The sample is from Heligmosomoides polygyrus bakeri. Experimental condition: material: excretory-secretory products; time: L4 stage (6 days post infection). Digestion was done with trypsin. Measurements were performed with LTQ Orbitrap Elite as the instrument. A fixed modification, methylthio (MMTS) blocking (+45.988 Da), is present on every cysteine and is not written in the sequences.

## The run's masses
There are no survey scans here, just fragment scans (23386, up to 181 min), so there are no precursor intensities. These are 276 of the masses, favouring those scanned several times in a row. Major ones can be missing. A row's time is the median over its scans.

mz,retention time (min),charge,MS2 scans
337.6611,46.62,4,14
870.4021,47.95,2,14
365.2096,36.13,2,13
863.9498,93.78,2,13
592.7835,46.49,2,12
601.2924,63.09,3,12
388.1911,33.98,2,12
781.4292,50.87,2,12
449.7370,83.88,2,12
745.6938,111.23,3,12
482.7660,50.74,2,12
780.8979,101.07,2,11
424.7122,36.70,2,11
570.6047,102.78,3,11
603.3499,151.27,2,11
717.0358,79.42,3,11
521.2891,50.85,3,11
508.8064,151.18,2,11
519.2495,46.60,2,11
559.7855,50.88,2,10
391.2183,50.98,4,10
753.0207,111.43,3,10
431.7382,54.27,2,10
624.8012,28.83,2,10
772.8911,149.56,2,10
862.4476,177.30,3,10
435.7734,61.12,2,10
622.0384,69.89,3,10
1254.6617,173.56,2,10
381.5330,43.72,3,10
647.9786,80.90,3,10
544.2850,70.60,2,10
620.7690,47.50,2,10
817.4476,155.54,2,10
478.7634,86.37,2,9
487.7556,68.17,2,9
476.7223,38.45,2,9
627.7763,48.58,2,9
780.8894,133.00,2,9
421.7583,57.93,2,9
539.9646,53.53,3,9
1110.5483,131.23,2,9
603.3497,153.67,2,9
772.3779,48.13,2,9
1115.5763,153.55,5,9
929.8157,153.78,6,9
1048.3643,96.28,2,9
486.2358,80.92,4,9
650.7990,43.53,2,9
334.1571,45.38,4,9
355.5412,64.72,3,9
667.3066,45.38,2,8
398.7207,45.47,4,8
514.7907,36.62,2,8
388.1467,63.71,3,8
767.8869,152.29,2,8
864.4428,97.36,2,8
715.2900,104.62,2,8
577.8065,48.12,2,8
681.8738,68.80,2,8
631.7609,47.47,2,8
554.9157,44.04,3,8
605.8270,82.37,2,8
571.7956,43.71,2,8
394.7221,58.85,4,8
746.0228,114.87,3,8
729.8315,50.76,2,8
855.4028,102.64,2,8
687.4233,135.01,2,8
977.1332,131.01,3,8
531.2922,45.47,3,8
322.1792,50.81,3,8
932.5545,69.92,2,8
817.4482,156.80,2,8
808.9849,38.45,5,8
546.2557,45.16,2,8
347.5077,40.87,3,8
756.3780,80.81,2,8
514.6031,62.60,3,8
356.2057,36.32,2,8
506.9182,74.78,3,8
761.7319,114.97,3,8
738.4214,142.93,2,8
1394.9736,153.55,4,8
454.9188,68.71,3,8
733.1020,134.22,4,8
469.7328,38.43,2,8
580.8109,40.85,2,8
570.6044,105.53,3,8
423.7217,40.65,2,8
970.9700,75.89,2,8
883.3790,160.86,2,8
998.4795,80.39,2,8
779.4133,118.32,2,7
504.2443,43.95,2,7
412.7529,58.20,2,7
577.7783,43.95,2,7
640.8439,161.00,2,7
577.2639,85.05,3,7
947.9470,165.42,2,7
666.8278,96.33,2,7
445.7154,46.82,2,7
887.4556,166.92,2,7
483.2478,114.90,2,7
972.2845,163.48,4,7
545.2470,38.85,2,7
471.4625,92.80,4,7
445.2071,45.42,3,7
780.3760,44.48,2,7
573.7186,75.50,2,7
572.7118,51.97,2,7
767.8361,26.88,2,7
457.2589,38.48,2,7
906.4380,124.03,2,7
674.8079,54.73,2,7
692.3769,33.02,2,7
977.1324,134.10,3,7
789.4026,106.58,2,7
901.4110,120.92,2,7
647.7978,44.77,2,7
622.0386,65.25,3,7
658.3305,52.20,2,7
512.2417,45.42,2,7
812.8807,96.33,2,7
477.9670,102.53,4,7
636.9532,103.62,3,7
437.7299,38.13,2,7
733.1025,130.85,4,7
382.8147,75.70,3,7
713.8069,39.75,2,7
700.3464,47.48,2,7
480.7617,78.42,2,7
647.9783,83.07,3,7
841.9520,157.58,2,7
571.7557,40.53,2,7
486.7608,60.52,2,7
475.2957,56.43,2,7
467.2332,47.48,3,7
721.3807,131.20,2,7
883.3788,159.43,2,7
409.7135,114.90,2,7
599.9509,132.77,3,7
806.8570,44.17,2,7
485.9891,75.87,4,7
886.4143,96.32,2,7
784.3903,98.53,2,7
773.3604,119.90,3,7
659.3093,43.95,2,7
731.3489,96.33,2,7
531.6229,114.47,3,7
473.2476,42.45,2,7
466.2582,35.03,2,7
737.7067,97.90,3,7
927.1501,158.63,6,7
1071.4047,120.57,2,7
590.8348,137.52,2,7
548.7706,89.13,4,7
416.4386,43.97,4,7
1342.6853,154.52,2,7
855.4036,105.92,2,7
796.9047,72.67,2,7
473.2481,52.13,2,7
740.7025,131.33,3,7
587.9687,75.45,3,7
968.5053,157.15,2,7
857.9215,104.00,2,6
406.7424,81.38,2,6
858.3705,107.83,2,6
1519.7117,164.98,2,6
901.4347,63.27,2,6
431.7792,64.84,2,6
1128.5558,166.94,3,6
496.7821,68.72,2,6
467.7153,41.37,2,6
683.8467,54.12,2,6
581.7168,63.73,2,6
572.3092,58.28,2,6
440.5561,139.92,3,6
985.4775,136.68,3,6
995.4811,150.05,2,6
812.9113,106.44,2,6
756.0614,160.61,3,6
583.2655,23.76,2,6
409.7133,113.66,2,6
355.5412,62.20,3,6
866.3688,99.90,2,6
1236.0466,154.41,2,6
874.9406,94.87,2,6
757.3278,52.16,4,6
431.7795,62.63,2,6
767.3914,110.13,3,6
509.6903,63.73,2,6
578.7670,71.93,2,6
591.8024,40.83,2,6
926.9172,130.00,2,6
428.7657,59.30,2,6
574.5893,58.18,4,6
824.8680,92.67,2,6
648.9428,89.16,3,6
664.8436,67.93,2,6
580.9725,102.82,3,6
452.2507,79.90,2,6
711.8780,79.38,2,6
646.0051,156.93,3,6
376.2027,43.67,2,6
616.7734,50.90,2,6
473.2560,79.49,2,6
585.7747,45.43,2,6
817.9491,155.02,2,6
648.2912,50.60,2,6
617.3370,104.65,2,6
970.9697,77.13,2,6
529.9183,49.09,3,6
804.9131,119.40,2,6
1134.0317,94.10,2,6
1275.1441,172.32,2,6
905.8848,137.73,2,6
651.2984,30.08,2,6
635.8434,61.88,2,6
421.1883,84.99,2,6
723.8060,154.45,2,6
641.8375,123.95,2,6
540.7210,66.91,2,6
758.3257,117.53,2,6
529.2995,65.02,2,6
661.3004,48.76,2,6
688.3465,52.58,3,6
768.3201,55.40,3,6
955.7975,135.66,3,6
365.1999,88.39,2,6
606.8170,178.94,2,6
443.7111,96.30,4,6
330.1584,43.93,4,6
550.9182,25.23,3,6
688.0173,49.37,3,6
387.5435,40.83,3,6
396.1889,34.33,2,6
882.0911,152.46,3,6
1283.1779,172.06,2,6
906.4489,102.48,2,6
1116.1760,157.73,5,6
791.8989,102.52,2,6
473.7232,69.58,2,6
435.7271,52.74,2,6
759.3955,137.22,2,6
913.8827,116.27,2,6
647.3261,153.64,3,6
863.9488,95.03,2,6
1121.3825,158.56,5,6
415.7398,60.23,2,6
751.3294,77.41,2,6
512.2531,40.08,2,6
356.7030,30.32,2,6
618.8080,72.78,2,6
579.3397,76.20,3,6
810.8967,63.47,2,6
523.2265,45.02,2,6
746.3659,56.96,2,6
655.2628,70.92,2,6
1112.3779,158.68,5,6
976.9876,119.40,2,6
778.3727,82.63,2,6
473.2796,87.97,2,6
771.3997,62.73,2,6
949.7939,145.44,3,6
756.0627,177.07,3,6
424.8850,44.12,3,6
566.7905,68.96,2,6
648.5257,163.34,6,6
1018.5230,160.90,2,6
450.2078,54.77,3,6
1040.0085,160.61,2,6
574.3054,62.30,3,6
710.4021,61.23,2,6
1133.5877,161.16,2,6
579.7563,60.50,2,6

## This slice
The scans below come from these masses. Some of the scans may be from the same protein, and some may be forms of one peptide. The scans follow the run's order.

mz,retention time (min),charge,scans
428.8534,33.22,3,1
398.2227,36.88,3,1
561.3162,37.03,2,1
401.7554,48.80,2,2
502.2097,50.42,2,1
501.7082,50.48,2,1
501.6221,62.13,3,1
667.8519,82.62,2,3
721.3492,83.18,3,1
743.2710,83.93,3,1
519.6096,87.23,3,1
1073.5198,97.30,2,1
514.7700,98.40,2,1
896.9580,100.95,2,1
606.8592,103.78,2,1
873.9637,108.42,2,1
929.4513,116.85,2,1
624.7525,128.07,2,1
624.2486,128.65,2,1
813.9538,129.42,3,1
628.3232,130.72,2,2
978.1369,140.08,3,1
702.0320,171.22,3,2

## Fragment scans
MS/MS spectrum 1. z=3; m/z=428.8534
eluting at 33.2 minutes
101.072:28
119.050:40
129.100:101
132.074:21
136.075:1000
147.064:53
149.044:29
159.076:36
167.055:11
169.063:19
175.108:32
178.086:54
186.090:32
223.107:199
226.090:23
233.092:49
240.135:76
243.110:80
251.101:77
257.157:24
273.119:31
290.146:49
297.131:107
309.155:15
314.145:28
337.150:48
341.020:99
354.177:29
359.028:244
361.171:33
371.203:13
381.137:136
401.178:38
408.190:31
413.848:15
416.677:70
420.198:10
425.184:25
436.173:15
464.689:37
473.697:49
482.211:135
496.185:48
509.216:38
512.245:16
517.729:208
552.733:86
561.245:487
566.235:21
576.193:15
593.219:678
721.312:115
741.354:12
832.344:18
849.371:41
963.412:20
Likeliest peptide: YSANQKPDCGR
P(correct): 99%
From: BPTI/Kunitz inhibitor domain-containing protein (HPBE_LOCUS10356, A0A183FRB2)
Peak assignments: 101.072 [immonium Q], 136.075 [immonium Y], 159.076 [int SA], 223.107 [a2], 233.092 [b2-18], 243.110 [int NQ], 251.101 [b2], 273.119 [int SAN], 314.145 [int ANQ], 371.203 [int NQK], 381.137 [y3], 401.178 [int SANQ], 416.677 [y7-17^2+], 473.697 [y8-17^2+], 482.211 [y8^2+], 509.216 [y9-17^2+], 517.729 [y9^2+], 552.733 [y10-17^2+], 561.245 [y10^2+], 576.193 [y5-17], 593.219 [y5], 721.312 [y6], 832.344 [y7-17], 849.371 [y7], 963.412 [y8]

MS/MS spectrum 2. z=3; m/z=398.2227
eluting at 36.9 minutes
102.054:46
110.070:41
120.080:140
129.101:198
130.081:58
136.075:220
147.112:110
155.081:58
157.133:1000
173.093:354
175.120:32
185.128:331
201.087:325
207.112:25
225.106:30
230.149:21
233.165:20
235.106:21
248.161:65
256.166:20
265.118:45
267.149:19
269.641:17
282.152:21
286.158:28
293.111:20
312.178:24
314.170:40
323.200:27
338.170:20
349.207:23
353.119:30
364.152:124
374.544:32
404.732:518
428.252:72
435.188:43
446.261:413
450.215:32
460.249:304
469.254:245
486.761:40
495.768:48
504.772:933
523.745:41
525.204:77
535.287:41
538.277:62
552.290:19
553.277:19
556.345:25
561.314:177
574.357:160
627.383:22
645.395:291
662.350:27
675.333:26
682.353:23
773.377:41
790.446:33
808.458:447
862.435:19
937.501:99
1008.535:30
Likeliest peptide: ALAEYAKPTTK
P(correct): 99%
From: Malate dehydrogenase (HPBE_LOCUS15304, A0A3P8B629)
Peak assignments: 102.054 [immonium E], 129.101 [y1-18], 136.075 [immonium Y], 147.112 [y1], 157.133 [a2], 173.093 [int AE-28], 185.128 [b2], 201.087 [int AE], 207.112 [int YA-28], 230.149 [y2-18], 235.106 [int YA], 248.161 [y2], 256.166 [b3], 265.118 [int EY-28], 293.111 [int EY], 314.170 [int LAE], 323.200 [y6^2+], 349.207 [y3], 364.152 [int AEY], 374.544 [y10^3+], 404.732 [y7^2+], 428.252 [y4-18], 435.188 [int AEYA], 446.261 [y4], 460.249 [y8-18^2+], 469.254 [y8^2+], 495.768 [y9-18^2+], 504.772 [y9^2+], 556.345 [y5-18], 561.314 [y10^2+], 574.357 [y5], 627.383 [y6-18], 645.395 [y6], 790.446 [y7-18], 808.458 [y7], 937.501 [y8], 1008.535 [y9]

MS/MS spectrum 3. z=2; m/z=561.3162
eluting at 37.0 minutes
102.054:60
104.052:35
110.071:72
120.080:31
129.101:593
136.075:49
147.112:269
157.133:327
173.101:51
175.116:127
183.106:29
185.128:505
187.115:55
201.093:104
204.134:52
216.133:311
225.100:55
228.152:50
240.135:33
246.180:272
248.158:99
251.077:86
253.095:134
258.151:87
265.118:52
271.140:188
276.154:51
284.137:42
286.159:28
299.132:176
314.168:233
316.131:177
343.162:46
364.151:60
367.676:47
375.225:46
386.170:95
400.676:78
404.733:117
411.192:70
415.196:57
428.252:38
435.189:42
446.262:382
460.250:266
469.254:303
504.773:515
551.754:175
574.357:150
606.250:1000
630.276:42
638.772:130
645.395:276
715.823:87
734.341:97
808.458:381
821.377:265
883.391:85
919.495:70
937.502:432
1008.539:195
Compared with scan 2, this peptide measures about 71.03 Da lighter. Shared peaks include scan 2's y5, y6, y7, y7^2+, y8, y8^2+, y9 and y9^2+.
Likeliest peptide: LAEYAKPTTK
P(correct): 99%
From: Malate dehydrogenase (HPBE_LOCUS15304, A0A3P8B629)
Peak assignments: 102.054 [immonium E], 129.101 [y1-18], 136.075 [immonium Y], 147.112 [y1], 157.133 [a2], 185.128 [b2], 248.158 [y2], 364.151 [int AEY], 404.733 [y7^2+], 428.252 [y4-18], 435.189 [int AEYA], 446.262 [y4], 460.250 [y8-18^2+], 469.254 [y8^2+], 504.773 [y9^2+], 574.357 [y5], 645.395 [y6], 808.458 [y7], 919.495 [y8-18], 937.502 [y8], 1008.539 [y9]

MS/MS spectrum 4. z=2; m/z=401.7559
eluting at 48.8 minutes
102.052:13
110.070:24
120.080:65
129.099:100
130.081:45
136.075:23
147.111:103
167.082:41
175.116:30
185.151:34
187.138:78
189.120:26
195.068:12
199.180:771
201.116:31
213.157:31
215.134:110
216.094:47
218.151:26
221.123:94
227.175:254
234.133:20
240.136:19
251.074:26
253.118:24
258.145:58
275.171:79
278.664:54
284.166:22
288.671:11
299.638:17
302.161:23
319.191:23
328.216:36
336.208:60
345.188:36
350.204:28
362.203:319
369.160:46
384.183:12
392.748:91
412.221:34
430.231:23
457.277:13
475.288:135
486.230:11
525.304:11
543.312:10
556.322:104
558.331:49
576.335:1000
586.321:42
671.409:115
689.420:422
Likeliest peptide: ILTLSQK
P(correct): 95%
From: Puromycin-sensitive aminopeptidase (HPBE_LOCUS21471, A0A183GG91)
Peak assignments: 147.111 [y1], 199.180 [a2], 227.175 [b2], 258.145 [y2-17], 275.171 [y2], 288.671 [y5^2+], 336.208 [y6-18^2+], 362.203 [y3], 392.748 [precursor-18^2+], 430.231 [int TLSQ], 457.277 [y4-18], 475.288 [y4], 576.335 [y5], 671.409 [y6-18], 689.420 [y6]

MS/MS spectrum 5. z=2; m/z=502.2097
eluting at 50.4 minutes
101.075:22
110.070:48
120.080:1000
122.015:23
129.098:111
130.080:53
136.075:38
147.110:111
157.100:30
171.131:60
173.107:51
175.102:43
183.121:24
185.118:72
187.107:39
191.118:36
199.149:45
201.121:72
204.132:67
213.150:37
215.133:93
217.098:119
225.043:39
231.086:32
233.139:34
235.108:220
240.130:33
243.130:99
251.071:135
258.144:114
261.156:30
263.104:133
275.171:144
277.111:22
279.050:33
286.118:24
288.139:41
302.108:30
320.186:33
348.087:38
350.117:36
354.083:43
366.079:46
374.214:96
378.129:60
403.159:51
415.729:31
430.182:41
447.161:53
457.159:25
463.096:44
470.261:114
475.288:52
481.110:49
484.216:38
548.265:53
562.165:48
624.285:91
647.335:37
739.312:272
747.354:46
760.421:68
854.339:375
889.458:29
Likeliest peptide: FDDCTVQK as its M+2 isotope
P(correct): 99%
From: Peptidase_M24 domain-containing protein (HPBE_LOCUS2059, A0A183F7B6)
Peak assignments: 120.080 [immonium F], 147.110 [y1], 235.108 [a2], 258.144 [y2-17], 263.104 [b2], 275.171 [y2], 366.079 [int DCT], 378.129 [b3], 475.288 [y4], 481.110 [int DDCT], 624.285 [y5], 739.312 [y6], 854.339 [y7]

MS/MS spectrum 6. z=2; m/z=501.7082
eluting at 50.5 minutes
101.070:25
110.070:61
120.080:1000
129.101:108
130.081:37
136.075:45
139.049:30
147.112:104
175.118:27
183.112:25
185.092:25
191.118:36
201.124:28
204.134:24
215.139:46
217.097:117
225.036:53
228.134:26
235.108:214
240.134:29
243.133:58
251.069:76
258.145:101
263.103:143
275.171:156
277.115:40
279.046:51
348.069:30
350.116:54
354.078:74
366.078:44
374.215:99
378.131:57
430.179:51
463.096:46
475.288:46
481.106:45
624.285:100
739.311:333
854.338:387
Likeliest peptide: FDDCTVQK as its M+1 isotope
P(correct): 99%
From: Peptidase_M24 domain-containing protein (HPBE_LOCUS2059, A0A183F7B6)
Peak assignments: 101.070 [immonium Q], 120.080 [immonium F], 129.101 [y1-18], 147.112 [y1], 183.112 [int TV-18], 201.124 [int TV], 228.134 [int VQ], 235.108 [a2], 258.145 [y2-17], 263.103 [b2], 275.171 [y2], 348.069 [int DCT-18], 366.078 [int DCT], 378.131 [b3], 475.288 [y4], 481.106 [int DDCT], 624.285 [y5], 739.311 [y6], 854.338 [y7]

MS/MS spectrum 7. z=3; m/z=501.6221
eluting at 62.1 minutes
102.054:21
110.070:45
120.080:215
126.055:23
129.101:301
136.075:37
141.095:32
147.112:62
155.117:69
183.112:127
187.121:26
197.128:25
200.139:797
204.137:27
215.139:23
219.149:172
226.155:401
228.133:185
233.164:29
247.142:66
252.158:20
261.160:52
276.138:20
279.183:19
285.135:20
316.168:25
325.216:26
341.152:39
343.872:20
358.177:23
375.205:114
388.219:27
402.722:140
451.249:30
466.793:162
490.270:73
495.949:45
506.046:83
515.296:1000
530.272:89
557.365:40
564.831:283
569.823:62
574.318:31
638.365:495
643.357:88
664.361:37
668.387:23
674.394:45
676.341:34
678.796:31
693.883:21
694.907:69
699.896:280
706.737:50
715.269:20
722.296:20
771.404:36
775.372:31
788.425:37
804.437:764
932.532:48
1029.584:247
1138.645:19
Likeliest peptide: NLFVPKPYRPGSK
P(correct): 99%
From: Extensin-like (HPBE_LOCUS25472, A0A183GS03)
Peak assignments: 120.080 [immonium F], 129.101 [y1-18], 136.075 [immonium Y], 147.112 [y1], 197.128 [int VP], 200.139 [a2], 226.155 [int PK], 228.133 [b2], 233.164 [int LF-28], 261.160 [int LF], 358.177 [b3-17], 375.205 [b3], 388.219 [y4], 402.722 [y7^2+], 495.949 [precursor-17^3+], 515.296 [y9^2+], 564.831 [y10^2+], 638.365 [y11^2+], 694.907 [y12^2+], 804.437 [y7], 932.532 [y8], 1029.584 [y9]

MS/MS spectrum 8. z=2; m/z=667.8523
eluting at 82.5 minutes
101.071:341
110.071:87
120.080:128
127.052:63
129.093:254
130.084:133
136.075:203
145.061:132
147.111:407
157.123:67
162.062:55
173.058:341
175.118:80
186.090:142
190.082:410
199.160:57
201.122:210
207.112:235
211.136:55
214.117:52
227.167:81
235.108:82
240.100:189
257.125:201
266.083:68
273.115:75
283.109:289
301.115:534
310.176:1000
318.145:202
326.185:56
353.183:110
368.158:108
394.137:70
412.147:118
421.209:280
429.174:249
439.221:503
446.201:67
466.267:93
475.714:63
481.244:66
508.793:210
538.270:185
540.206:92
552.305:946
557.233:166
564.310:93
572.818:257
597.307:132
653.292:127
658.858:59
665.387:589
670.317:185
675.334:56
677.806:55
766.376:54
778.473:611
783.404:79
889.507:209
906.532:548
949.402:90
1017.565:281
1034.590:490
Likeliest peptide: DGQQQLILEYK
P(correct): 99%
From: Metalloendopeptidase (HPBE_LOCUS16642, A0A183G4Z8)
Peak assignments: 101.071 [immonium Q], 130.084 [y1-17], 136.075 [immonium Y], 145.061 [a2], 147.111 [y1], 173.058 [b2], 257.125 [int QQ], 301.115 [b3], 310.176 [y2], 412.147 [b4-17], 421.209 [y3-18], 429.174 [b4], 439.221 [y3], 508.793 [y8-18^2+], 540.206 [b5-17], 552.305 [y4], 557.233 [b5], 572.818 [y9-18^2+], 653.292 [b6-17], 665.387 [y5], 670.317 [b6], 766.376 [b7-17], 778.473 [y6], 783.404 [b7], 889.507 [y7-17], 906.532 [y7], 1017.565 [y8-17], 1034.590 [y8]

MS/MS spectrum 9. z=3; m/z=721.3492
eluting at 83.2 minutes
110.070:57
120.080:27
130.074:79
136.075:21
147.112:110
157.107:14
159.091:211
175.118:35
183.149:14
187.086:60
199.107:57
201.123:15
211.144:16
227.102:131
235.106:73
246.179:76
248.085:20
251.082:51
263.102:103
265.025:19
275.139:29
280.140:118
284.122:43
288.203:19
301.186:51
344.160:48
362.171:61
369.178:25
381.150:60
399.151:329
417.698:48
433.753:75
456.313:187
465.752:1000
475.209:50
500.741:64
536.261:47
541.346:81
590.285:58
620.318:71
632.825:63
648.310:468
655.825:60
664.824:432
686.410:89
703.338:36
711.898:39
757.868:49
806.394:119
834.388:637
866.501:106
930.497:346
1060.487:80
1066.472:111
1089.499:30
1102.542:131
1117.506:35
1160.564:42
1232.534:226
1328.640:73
Likeliest peptide: AAHPDGVWPEGDPM[Oxidation]TEPIVK
P(correct): 90%
From: Aldo_ket_red domain-containing protein (HPBE_LOCUS13059, A0A3P8AFN7)
Peak assignments: 110.070 [immonium H], 147.112 [y1], 159.091 [immonium W], 183.149 [int PI-28], 199.107 [int PE-28], 211.144 [int PI], 227.102 [int PE], 246.179 [y2], 280.140 [b3], 284.122 [int PEG], 369.178 [int PDGV], 399.151 [int PEGD], 417.698 [b8^2+], 433.753 [y8-64^2+], 456.313 [y4], 465.752 [y8^2+], 620.318 [a7], 632.825 [y12-64^2+], 648.310 [b7], 655.825 [y12-18^2+], 664.824 [y12^2+], 686.410 [y6], 757.868 [y13^2+], 806.394 [a8], 834.388 [b8], 866.501 [y8-64], 930.497 [y8], 1060.487 [b10], 1102.542 [y10], 1117.506 [b11], 1232.534 [b12], 1328.640 [y12]

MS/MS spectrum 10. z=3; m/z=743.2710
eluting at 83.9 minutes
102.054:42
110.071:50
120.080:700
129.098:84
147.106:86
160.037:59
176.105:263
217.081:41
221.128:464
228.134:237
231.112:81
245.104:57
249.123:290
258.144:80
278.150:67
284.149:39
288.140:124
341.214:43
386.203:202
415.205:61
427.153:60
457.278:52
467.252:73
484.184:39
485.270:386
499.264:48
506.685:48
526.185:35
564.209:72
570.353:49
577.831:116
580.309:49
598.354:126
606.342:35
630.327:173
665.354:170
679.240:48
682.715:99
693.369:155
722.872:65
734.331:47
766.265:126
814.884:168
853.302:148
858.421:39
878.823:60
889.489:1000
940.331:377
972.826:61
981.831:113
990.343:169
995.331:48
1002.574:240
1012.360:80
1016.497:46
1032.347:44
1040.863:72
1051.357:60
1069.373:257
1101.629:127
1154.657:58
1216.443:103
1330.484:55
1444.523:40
Likeliest peptide: FTGCGGNTNNFESSSDCHMK
P(correct): 99%
From: BPTI/Kunitz inhibitor domain-containing protein (HPBE_LOCUS10356, A0A183FRB2)
Peak assignments: 102.054 [immonium E], 110.071 [immonium H], 120.080 [immonium F], 217.081 [int ES], 221.128 [a2], 231.112 [b2-18], 249.123 [b2], 278.150 [y2], 427.153 [y7^2+], 526.185 [y9-18^2+], 564.209 [y4], 679.240 [y5], 766.265 [y6], 853.302 [y7], 878.823 [y16-17^2+], 940.331 [y8], 981.831 [y18-17^2+], 990.343 [y18^2+], 995.331 [b10-17], 1012.360 [b10], 1032.347 [b19-18^2+], 1040.863 [y19^2+], 1051.357 [y9-18], 1069.373 [y9], 1216.443 [y10], 1330.484 [y11], 1444.523 [y12]

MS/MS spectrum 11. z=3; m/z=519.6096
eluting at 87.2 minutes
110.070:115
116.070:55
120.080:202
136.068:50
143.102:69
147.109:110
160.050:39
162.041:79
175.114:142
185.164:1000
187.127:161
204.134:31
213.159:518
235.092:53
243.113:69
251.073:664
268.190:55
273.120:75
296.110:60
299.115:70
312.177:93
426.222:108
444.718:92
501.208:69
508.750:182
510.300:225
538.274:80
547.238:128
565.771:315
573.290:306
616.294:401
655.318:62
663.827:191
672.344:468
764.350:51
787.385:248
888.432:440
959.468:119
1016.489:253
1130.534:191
Likeliest peptide: LVLTNGATDVFNHR
P(correct): 99%
From: PKS_ER domain-containing protein (HPBE_LOCUS7390, A0A183FJY9)
Peak assignments: 110.070 [immonium H], 120.080 [immonium F], 185.164 [a2], 213.159 [b2], 273.120 [int TNG], 312.177 [y2], 426.222 [y3], 444.718 [y7^2+], 508.750 [y9^2+], 565.771 [y10^2+], 573.290 [y4], 616.294 [y11^2+], 663.827 [y12-18^2+], 787.385 [y6], 888.432 [y7], 959.468 [y8], 1016.489 [y9], 1130.534 [y10]

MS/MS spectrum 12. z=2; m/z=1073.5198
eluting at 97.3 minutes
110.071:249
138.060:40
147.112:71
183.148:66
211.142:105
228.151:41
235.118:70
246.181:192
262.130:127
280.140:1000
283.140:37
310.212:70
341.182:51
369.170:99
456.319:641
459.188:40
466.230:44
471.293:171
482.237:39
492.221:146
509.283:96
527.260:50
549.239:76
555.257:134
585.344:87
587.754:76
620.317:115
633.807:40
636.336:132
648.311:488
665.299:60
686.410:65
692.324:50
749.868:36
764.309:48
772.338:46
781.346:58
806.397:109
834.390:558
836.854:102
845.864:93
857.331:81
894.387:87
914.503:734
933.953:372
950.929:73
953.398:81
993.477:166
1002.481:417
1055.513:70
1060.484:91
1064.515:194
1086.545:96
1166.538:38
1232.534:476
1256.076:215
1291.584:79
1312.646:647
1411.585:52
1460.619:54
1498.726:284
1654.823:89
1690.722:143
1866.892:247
Against scan 9, the neutral mass is about 16.00 Da lighter. Recurring here: that scan's b7, b8, b10, b12, y1, y2, y4 and y6. Moved by the same mass, divided by the ion's charge: scan 9's y8 to 914.503, y10 to 1086.545, y12 to 1312.646, y13^2+ to 749.868.
Likeliest peptide: AAHPDGVWPEGDPMTEPIVK
P(correct): 99%
From: Aldo_ket_red domain-containing protein (HPBE_LOCUS13059, A0A3P8AFN7)
Peak assignments: 110.071 [immonium H], 147.112 [y1], 183.148 [int PI-28], 211.142 [int PI], 235.118 [int HP], 246.181 [y2], 262.130 [b3-18], 280.140 [b3], 310.212 [int PIV], 456.319 [y4], 459.188 [int PMTE], 492.221 [b5], 549.239 [b6], 555.257 [int PDGVW], 620.317 [a7], 648.311 [b7], 665.299 [b13^2+], 686.410 [y6], 749.868 [y13^2+], 772.338 [b15-18^2+], 781.346 [b15^2+], 806.397 [a8], 834.390 [b8], 836.854 [b16-18^2+], 845.864 [b16^2+], 894.387 [b17^2+], 914.503 [y8], 933.953 [y17^2+], 950.929 [b18^2+], 993.477 [y18-18^2+], 1002.481 [y18^2+], 1060.484 [b10], 1064.515 [precursor-18^2+], 1086.545 [y10], 1232.534 [b12], 1312.646 [y12], 1460.619 [b14], 1498.726 [y13], 1654.823 [y15], 1690.722 [b16], 1866.892 [y17]

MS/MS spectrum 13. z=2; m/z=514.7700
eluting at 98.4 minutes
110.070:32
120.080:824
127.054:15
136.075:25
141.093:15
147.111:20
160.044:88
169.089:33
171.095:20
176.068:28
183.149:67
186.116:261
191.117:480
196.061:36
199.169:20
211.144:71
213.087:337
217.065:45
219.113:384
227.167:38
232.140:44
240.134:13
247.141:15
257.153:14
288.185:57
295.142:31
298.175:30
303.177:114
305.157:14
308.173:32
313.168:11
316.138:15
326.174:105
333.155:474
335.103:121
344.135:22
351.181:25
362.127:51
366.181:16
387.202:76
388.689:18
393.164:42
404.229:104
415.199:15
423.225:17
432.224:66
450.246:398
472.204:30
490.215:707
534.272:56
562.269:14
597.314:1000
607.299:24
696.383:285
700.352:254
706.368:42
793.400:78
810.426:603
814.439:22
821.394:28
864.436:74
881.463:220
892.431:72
Likeliest peptide: FANVFFAGR
P(correct): 99%
From: Secreted protein (HPBE_LOCUS25319, A0A183GRK2)
Peak assignments: 120.080 [immonium F], 191.117 [a2], 219.113 [b2], 232.140 [y2], 295.142 [int FF], 303.177 [y3], 333.155 [b3], 366.181 [int FFA], 404.229 [a4], 415.199 [b4-17], 432.224 [b4], 450.246 [y4], 562.269 [b5-17], 597.314 [y5], 696.383 [y6], 793.400 [y7-17], 810.426 [y7], 864.436 [y8-17], 881.463 [y8]

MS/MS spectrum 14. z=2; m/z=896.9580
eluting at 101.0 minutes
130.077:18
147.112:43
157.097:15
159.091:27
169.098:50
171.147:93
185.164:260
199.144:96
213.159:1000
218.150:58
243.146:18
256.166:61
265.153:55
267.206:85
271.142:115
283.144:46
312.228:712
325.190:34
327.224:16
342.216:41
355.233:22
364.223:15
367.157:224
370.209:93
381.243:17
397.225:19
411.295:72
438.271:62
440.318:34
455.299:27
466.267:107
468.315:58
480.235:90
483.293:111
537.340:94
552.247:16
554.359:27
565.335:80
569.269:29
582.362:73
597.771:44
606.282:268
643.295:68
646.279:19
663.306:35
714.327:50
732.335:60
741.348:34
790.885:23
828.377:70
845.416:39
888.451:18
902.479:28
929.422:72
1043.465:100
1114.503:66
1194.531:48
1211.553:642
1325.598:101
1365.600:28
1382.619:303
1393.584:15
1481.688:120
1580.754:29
Likeliest peptide: VLVVGNPANTNAYICAK
P(correct): 99%
From: Malate dehydrogenase (HPBE_LOCUS15304, A0A3P8B629)
Peak assignments: 147.112 [y1], 157.097 [int VG], 169.098 [int PA], 185.164 [a2], 199.144 [int VV], 213.159 [b2], 218.150 [y2], 256.166 [int VVG], 271.142 [int VGN], 312.228 [b3], 370.209 [int VVGN], 411.295 [b4], 468.315 [b5], 480.235 [y4], 565.335 [b6-17], 569.269 [int PANTNA], 582.362 [b6], 597.771 [y11-17^2+], 606.282 [y11^2+], 643.295 [y5], 663.306 [y12^2+], 714.327 [y6], 732.335 [y14-18^2+], 741.348 [y14^2+], 790.885 [y15^2+], 828.377 [y7], 888.451 [precursor-17^2+], 929.422 [y8], 1043.465 [y9], 1114.503 [y10], 1194.531 [y11-17], 1211.553 [y11], 1325.598 [y12], 1365.600 [y13-17], 1382.619 [y13], 1481.688 [y14], 1580.754 [y15]

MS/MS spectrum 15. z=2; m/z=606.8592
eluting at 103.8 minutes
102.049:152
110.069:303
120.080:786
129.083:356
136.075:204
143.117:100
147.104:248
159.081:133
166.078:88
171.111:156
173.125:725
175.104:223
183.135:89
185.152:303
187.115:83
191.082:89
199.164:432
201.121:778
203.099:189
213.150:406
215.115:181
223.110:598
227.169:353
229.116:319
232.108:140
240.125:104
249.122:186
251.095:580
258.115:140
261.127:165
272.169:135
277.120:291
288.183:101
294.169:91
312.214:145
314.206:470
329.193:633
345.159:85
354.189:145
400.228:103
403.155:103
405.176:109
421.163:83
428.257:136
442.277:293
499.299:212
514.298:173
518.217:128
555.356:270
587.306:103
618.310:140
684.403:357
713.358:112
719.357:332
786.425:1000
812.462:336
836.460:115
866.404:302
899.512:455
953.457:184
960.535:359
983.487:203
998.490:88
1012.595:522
Likeliest peptide: TVLITWVQPR
P(correct): 90%
From: 26S proteasome non-ATPase regulatory subunit 13 (HPBE_LOCUS4258, A0A183FDE6)
Peak assignments: 201.121 [b2], 272.169 [y2], 314.206 [b3], 400.228 [y3], 499.299 [y4], 514.298 [int LITW], 786.425 [y6], 899.512 [y7], 1012.595 [y8]

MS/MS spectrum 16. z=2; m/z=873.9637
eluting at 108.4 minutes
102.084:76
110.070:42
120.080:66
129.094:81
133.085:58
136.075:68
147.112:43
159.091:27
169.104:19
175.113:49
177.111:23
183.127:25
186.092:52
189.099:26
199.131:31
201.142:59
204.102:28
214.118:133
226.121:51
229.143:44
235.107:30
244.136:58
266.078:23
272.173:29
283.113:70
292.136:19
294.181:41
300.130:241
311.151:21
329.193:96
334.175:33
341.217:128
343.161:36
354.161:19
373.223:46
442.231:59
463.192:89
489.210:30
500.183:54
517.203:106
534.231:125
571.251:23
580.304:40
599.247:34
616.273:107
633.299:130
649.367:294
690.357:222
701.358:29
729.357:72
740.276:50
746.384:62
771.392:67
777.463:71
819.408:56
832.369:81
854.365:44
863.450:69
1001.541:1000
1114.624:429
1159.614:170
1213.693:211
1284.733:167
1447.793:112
Likeliest peptide: NGQYAVLPTLPYTPGR
P(correct): 90%
From: PKS_ER domain-containing protein (HPBE_LOCUS7390, A0A183FJY9)
Peak assignments: 136.075 [immonium Y], 235.107 [int YA], 300.130 [b3], 329.193 [y3], 334.175 [int YAV], 463.192 [b4], 517.203 [b5-17], 534.231 [b5], 616.273 [b6-17], 633.299 [b6], 690.357 [y6], 729.357 [b7-17], 746.384 [b7], 1001.541 [y9], 1114.624 [y10], 1213.693 [y11], 1284.733 [y12], 1447.793 [y13]

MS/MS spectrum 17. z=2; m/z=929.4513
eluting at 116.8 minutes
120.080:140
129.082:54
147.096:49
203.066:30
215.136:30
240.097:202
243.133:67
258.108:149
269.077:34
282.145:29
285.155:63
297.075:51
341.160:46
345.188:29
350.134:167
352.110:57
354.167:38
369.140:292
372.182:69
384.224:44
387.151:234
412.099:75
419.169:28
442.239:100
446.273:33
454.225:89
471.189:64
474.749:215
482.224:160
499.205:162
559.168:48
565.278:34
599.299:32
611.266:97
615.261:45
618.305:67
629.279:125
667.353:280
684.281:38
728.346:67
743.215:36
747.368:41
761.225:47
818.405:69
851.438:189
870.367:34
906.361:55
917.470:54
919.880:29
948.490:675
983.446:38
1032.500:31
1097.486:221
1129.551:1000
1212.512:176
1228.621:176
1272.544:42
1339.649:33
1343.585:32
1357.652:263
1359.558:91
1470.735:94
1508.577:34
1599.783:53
Likeliest peptide: EQEIEVPDVAEGDWIK as its M+1 isotope
P(correct): 99%
From: Puromycin-sensitive aminopeptidase (HPBE_LOCUS21471, A0A183GG91)
Peak assignments: 240.097 [b2-18], 243.133 [int EI], 258.108 [b2], 369.140 [b3-18], 387.151 [b3], 446.273 [y3], 482.224 [b4-18], 565.278 [y10^2+], 611.266 [b5-18], 629.279 [b5], 728.346 [b6], 747.368 [y6], 818.405 [y7], 917.470 [y8], 1032.500 [y9], 1129.551 [y10], 1228.621 [y11], 1339.649 [y12-18], 1357.652 [y12], 1470.735 [y13], 1599.783 [y14]

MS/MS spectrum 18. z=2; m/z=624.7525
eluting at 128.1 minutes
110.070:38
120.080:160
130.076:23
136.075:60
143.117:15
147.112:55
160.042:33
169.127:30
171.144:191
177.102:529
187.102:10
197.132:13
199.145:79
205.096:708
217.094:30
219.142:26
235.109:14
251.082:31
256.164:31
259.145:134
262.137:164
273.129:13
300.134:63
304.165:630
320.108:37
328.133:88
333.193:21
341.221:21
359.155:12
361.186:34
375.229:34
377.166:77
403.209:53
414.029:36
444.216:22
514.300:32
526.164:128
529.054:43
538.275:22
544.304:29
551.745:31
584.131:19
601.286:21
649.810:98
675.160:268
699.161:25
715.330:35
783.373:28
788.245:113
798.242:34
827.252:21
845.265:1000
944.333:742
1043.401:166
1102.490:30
Likeliest peptide: GFVVGLCCDDK as its M+1 isotope
P(correct): 99%
From: BPTI/Kunitz inhibitor domain-containing protein (HPBE_LOCUS10356, A0A183FRB2)
Peak assignments: 120.080 [immonium F], 147.112 [y1], 177.102 [a2], 199.145 [int VV], 205.096 [b2], 256.164 [int VVG], 262.137 [y2], 304.165 [b3], 320.108 [int GLC], 359.155 [y3-18], 377.166 [y3], 414.029 [int CCD], 526.164 [y4], 529.054 [int CCDD], 675.160 [y5], 788.245 [y6], 827.252 [y7-18], 845.265 [y7], 944.333 [y8], 1043.401 [y9]

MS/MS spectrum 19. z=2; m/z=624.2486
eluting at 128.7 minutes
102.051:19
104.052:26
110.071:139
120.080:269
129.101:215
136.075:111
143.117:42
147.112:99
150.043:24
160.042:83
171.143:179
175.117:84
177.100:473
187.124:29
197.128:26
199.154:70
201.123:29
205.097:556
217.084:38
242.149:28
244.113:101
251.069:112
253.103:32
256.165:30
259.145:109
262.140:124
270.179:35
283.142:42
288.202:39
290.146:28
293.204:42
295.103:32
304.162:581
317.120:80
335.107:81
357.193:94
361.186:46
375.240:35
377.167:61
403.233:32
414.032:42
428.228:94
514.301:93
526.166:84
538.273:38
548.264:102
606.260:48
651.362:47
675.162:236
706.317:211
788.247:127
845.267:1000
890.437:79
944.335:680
Likeliest peptide: GFVVGLCCDDK
P(correct): 99%
From: BPTI/Kunitz inhibitor domain-containing protein (HPBE_LOCUS10356, A0A183FRB2)
Peak assignments: 120.080 [immonium F], 129.101 [y1-18], 147.112 [y1], 177.100 [a2], 205.097 [b2], 256.165 [int VVG], 262.140 [y2], 304.162 [b3], 375.240 [a4], 377.167 [y3], 403.233 [b4], 526.166 [y4], 675.162 [y5], 788.247 [y6], 845.267 [y7], 944.335 [y8]

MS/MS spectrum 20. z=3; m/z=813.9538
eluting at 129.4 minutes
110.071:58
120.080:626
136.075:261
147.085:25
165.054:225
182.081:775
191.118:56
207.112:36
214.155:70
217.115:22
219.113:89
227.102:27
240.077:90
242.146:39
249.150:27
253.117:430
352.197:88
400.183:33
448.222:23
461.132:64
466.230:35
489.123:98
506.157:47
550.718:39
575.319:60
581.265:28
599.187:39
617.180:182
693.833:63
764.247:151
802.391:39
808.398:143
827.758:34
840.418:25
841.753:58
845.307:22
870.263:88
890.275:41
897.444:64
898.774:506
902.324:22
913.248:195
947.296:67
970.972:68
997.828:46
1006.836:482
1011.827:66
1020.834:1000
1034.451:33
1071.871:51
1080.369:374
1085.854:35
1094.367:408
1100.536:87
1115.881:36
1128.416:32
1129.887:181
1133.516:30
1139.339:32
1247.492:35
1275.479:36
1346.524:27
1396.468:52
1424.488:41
Likeliest peptide: SCDHQFCPEGAECHGGPFFAY
P(correct): 99%
From: BPTI/Kunitz inhibitor domain-containing protein (HPBE_LOCUS10356, A0A183FRB2)
Peak assignments: 110.071 [immonium H], 120.080 [immonium F], 136.075 [immonium Y], 182.081 [y1], 191.118 [int FA-28], 219.113 [int FA], 227.102 [int PE], 253.117 [y2], 400.183 [y3], 489.123 [b4], 617.180 [b5], 764.247 [b6], 841.753 [b14^2+], 870.263 [b15^2+], 898.774 [b16^2+], 913.248 [b7], 947.296 [b17^2+], 1011.827 [b18-18^2+], 1020.834 [b18^2+], 1085.854 [b19-17^2+], 1094.367 [b19^2+], 1129.887 [b20^2+], 1139.339 [b9]

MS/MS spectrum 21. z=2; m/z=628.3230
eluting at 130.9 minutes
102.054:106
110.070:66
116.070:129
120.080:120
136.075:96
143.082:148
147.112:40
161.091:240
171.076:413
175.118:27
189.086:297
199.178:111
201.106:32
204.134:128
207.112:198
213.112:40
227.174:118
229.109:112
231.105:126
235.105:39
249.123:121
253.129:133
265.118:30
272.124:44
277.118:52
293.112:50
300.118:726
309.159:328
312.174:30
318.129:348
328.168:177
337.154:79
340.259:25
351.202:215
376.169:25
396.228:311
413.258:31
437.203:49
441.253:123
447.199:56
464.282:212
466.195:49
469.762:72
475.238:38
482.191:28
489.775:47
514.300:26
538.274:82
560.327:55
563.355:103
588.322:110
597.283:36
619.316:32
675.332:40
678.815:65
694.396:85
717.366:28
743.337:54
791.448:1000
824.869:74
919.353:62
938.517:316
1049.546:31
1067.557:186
Likeliest peptide: STEFPMVLFGK
P(correct): 99%
From: BPTI/Kunitz inhibitor domain-containing protein (HPBE_LOCUS10356, A0A183FRB2)
Peak assignments: 102.054 [immonium E], 120.080 [immonium F], 147.112 [y1], 161.091 [a2], 171.076 [b2-18], 189.086 [b2], 204.134 [y2], 249.123 [int EF-28], 277.118 [int EF], 300.118 [b3-18], 318.129 [b3], 328.168 [int PMV], 351.202 [y3], 376.169 [int FPM], 396.228 [y7^2+], 441.253 [int PMVL], 464.282 [y4], 469.762 [y8^2+], 475.238 [int FPMV], 563.355 [y5], 588.322 [int PMVLF], 619.316 [precursor-18^2+], 694.396 [y6], 791.448 [y7], 938.517 [y8], 1049.546 [y9-18], 1067.557 [y9]

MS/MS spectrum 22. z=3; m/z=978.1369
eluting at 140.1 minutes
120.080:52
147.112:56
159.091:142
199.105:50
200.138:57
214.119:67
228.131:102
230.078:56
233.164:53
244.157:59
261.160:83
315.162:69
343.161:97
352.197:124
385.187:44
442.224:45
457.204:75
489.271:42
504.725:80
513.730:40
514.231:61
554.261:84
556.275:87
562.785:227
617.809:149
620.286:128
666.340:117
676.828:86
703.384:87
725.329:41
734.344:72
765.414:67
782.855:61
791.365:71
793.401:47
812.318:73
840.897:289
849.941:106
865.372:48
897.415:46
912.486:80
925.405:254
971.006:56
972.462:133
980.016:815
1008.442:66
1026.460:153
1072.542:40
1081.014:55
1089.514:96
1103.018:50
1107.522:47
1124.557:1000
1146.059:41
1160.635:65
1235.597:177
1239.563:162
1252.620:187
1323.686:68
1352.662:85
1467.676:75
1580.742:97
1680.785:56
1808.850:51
Likeliest peptide: YDRDDFITVNIDNVQPDFVDQYIK
P(correct): 99%
From: Metalloendopeptidase (HPBE_LOCUS16642, A0A183G4Z8)
Peak assignments: 120.080 [immonium F], 147.112 [y1], 214.119 [int VN], 230.078 [int DN], 233.164 [int FI-28], 261.160 [int FI], 343.161 [int NID], 457.204 [int NIDN], 504.725 [b8-18^2+], 513.730 [b8^2+], 554.261 [b9-18^2+], 562.785 [y9^2+], 617.809 [y10-18^2+], 620.286 [b10^2+], 666.340 [y5], 676.828 [b11^2+], 725.329 [b12-18^2+], 734.344 [b12^2+], 765.414 [y6], 782.855 [b13-17^2+], 791.365 [b13^2+], 812.318 [b6], 840.897 [b14^2+], 897.415 [a7], 912.486 [y7], 925.405 [b7], 972.462 [precursor-17^3+], 1008.442 [b8-18], 1026.460 [b8], 1107.522 [b9-18], 1124.557 [y9], 1235.597 [y10-17], 1239.563 [b10], 1252.620 [y10], 1352.662 [b11], 1467.676 [b12], 1580.742 [y13], 1680.785 [b14], 1808.850 [b15]

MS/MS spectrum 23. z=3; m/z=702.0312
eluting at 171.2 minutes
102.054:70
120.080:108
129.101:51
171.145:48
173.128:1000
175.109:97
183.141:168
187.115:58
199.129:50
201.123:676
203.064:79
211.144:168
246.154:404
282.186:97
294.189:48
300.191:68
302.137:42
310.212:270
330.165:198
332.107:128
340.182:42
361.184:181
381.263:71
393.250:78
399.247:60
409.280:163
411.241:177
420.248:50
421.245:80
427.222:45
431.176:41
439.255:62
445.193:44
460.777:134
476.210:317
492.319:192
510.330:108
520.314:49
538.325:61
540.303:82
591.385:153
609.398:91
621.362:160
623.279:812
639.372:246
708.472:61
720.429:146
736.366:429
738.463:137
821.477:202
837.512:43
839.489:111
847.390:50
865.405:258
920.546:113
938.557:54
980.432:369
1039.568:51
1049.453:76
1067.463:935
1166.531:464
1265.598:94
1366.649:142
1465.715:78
Likeliest peptide: SIEPIVVTVVSDELFDDAR
P(correct): 99%
From: Cystatin domain-containing protein (HPBE_LOCUS15671, A0A183G2V3)
Peak assignments: 102.054 [immonium E], 120.080 [immonium F], 173.128 [a2], 201.123 [b2], 203.064 [int SD], 211.144 [int PI], 246.154 [y2], 300.191 [int VVT], 302.137 [int VSD], 310.212 [int PIV], 330.165 [b3], 332.107 [int SDE], 361.184 [y3], 409.280 [int PIVV], 427.222 [b4], 431.176 [int VSDE], 439.255 [int EPIV], 445.193 [int SDEL], 476.210 [y4], 510.330 [int PIVVT], 540.303 [b5], 609.398 [int PIVVTV], 621.362 [b6-18], 623.279 [y5], 639.372 [b6], 720.429 [b7-18], 736.366 [y6], 821.477 [b8-18], 839.489 [b8], 847.390 [y7-18], 865.405 [y7], 920.546 [b9-18], 938.557 [b9], 980.432 [y8], 1049.453 [y9-18], 1067.463 [y9], 1166.531 [y10], 1265.598 [y11], 1366.649 [y12], 1465.715 [y13]

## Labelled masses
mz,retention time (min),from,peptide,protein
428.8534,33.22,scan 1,YSANQKPDCGR,BPTI/Kunitz inhibitor domain-containing protein (A0A183FRB2)
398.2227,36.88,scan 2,ALAEYAKPTTK,Malate dehydrogenase (A0A3P8B629)
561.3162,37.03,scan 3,LAEYAKPTTK,Malate dehydrogenase (A0A3P8B629)
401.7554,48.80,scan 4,ILTLSQK,Puromycin-sensitive aminopeptidase (A0A183GG91)
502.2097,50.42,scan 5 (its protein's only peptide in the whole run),FDDCTVQK as its M+2 isotope,Peptidase_M24 domain-containing protein (A0A183F7B6) (rests on one peptide)
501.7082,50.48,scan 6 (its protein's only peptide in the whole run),FDDCTVQK as its M+1 isotope,Peptidase_M24 domain-containing protein (A0A183F7B6) (rests on one peptide)
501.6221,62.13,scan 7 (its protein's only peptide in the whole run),NLFVPKPYRPGSK,Extensin-like (A0A183GS03) (rests on one peptide)
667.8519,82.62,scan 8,DGQQQLILEYK,Metalloendopeptidase (A0A183G4Z8)
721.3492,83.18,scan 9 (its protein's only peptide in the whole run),AAHPDGVWPEGDPM[Oxidation]TEPIVK,Aldo_ket_red domain-containing protein (A0A3P8AFN7) (rests on one peptide)
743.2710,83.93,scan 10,FTGCGGNTNNFESSSDCHMK,BPTI/Kunitz inhibitor domain-containing protein (A0A183FRB2)
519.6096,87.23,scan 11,LVLTNGATDVFNHR,PKS_ER domain-containing protein (A0A183FJY9)
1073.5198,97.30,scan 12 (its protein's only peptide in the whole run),AAHPDGVWPEGDPMTEPIVK,Aldo_ket_red domain-containing protein (A0A3P8AFN7) (rests on one peptide)
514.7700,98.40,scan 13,FANVFFAGR,Secreted protein (A0A183GRK2)
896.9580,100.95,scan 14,VLVVGNPANTNAYICAK,Malate dehydrogenase (A0A3P8B629)
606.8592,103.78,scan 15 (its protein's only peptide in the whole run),TVLITWVQPR,26S proteasome non-ATPase regulatory subunit 13 (A0A183FDE6) (rests on one peptide)
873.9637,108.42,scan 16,NGQYAVLPTLPYTPGR,PKS_ER domain-containing protein (A0A183FJY9)
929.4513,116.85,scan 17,EQEIEVPDVAEGDWIK as its M+1 isotope,Puromycin-sensitive aminopeptidase (A0A183GG91)
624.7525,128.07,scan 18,GFVVGLCCDDK as its M+1 isotope,BPTI/Kunitz inhibitor domain-containing protein (A0A183FRB2)
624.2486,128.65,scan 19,GFVVGLCCDDK,BPTI/Kunitz inhibitor domain-containing protein (A0A183FRB2)
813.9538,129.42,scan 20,SCDHQFCPEGAECHGGPFFAY,BPTI/Kunitz inhibitor domain-containing protein (A0A183FRB2)
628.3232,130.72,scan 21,STEFPMVLFGK,BPTI/Kunitz inhibitor domain-containing protein (A0A183FRB2)
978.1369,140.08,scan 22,YDRDDFITVNIDNVQPDFVDQYIK,Metalloendopeptidase (A0A183G4Z8)
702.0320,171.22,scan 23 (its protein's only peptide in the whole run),SIEPIVVTVVSDELFDDAR,Cystatin domain-containing protein (A0A183G2V3) (rests on one peptide)

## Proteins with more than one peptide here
- Scans 1, 10, 18, 19, 20 and 21: 5 peptides of BPTI/Kunitz inhibitor domain-containing protein (HPBE_LOCUS10356, A0A183FRB2). These scans cover residues 28-47, 87-97, 102-112 and 120-151 of its 154 residues.
- Scans 2, 3 and 14: 3 peptides of Malate dehydrogenase (HPBE_LOCUS15304, A0A3P8B629). These scans cover residues 114-141 of its 233 residues.
- Scans 4 and 17: 2 peptides of Puromycin-sensitive aminopeptidase (HPBE_LOCUS21471, A0A183GG91). These scans cover residues 313-319 and 359-374 of its 471 residues.
- Scans 8 and 22: 2 peptides of Metalloendopeptidase (HPBE_LOCUS16642, A0A183G4Z8). These scans cover residues 271-294 and 861-871 of its 874 residues.
- Scans 11 and 16: 2 peptides of PKS_ER domain-containing protein (HPBE_LOCUS7390, A0A183FJY9). These scans cover residues 32-47 and 162-175 of its 306 residues.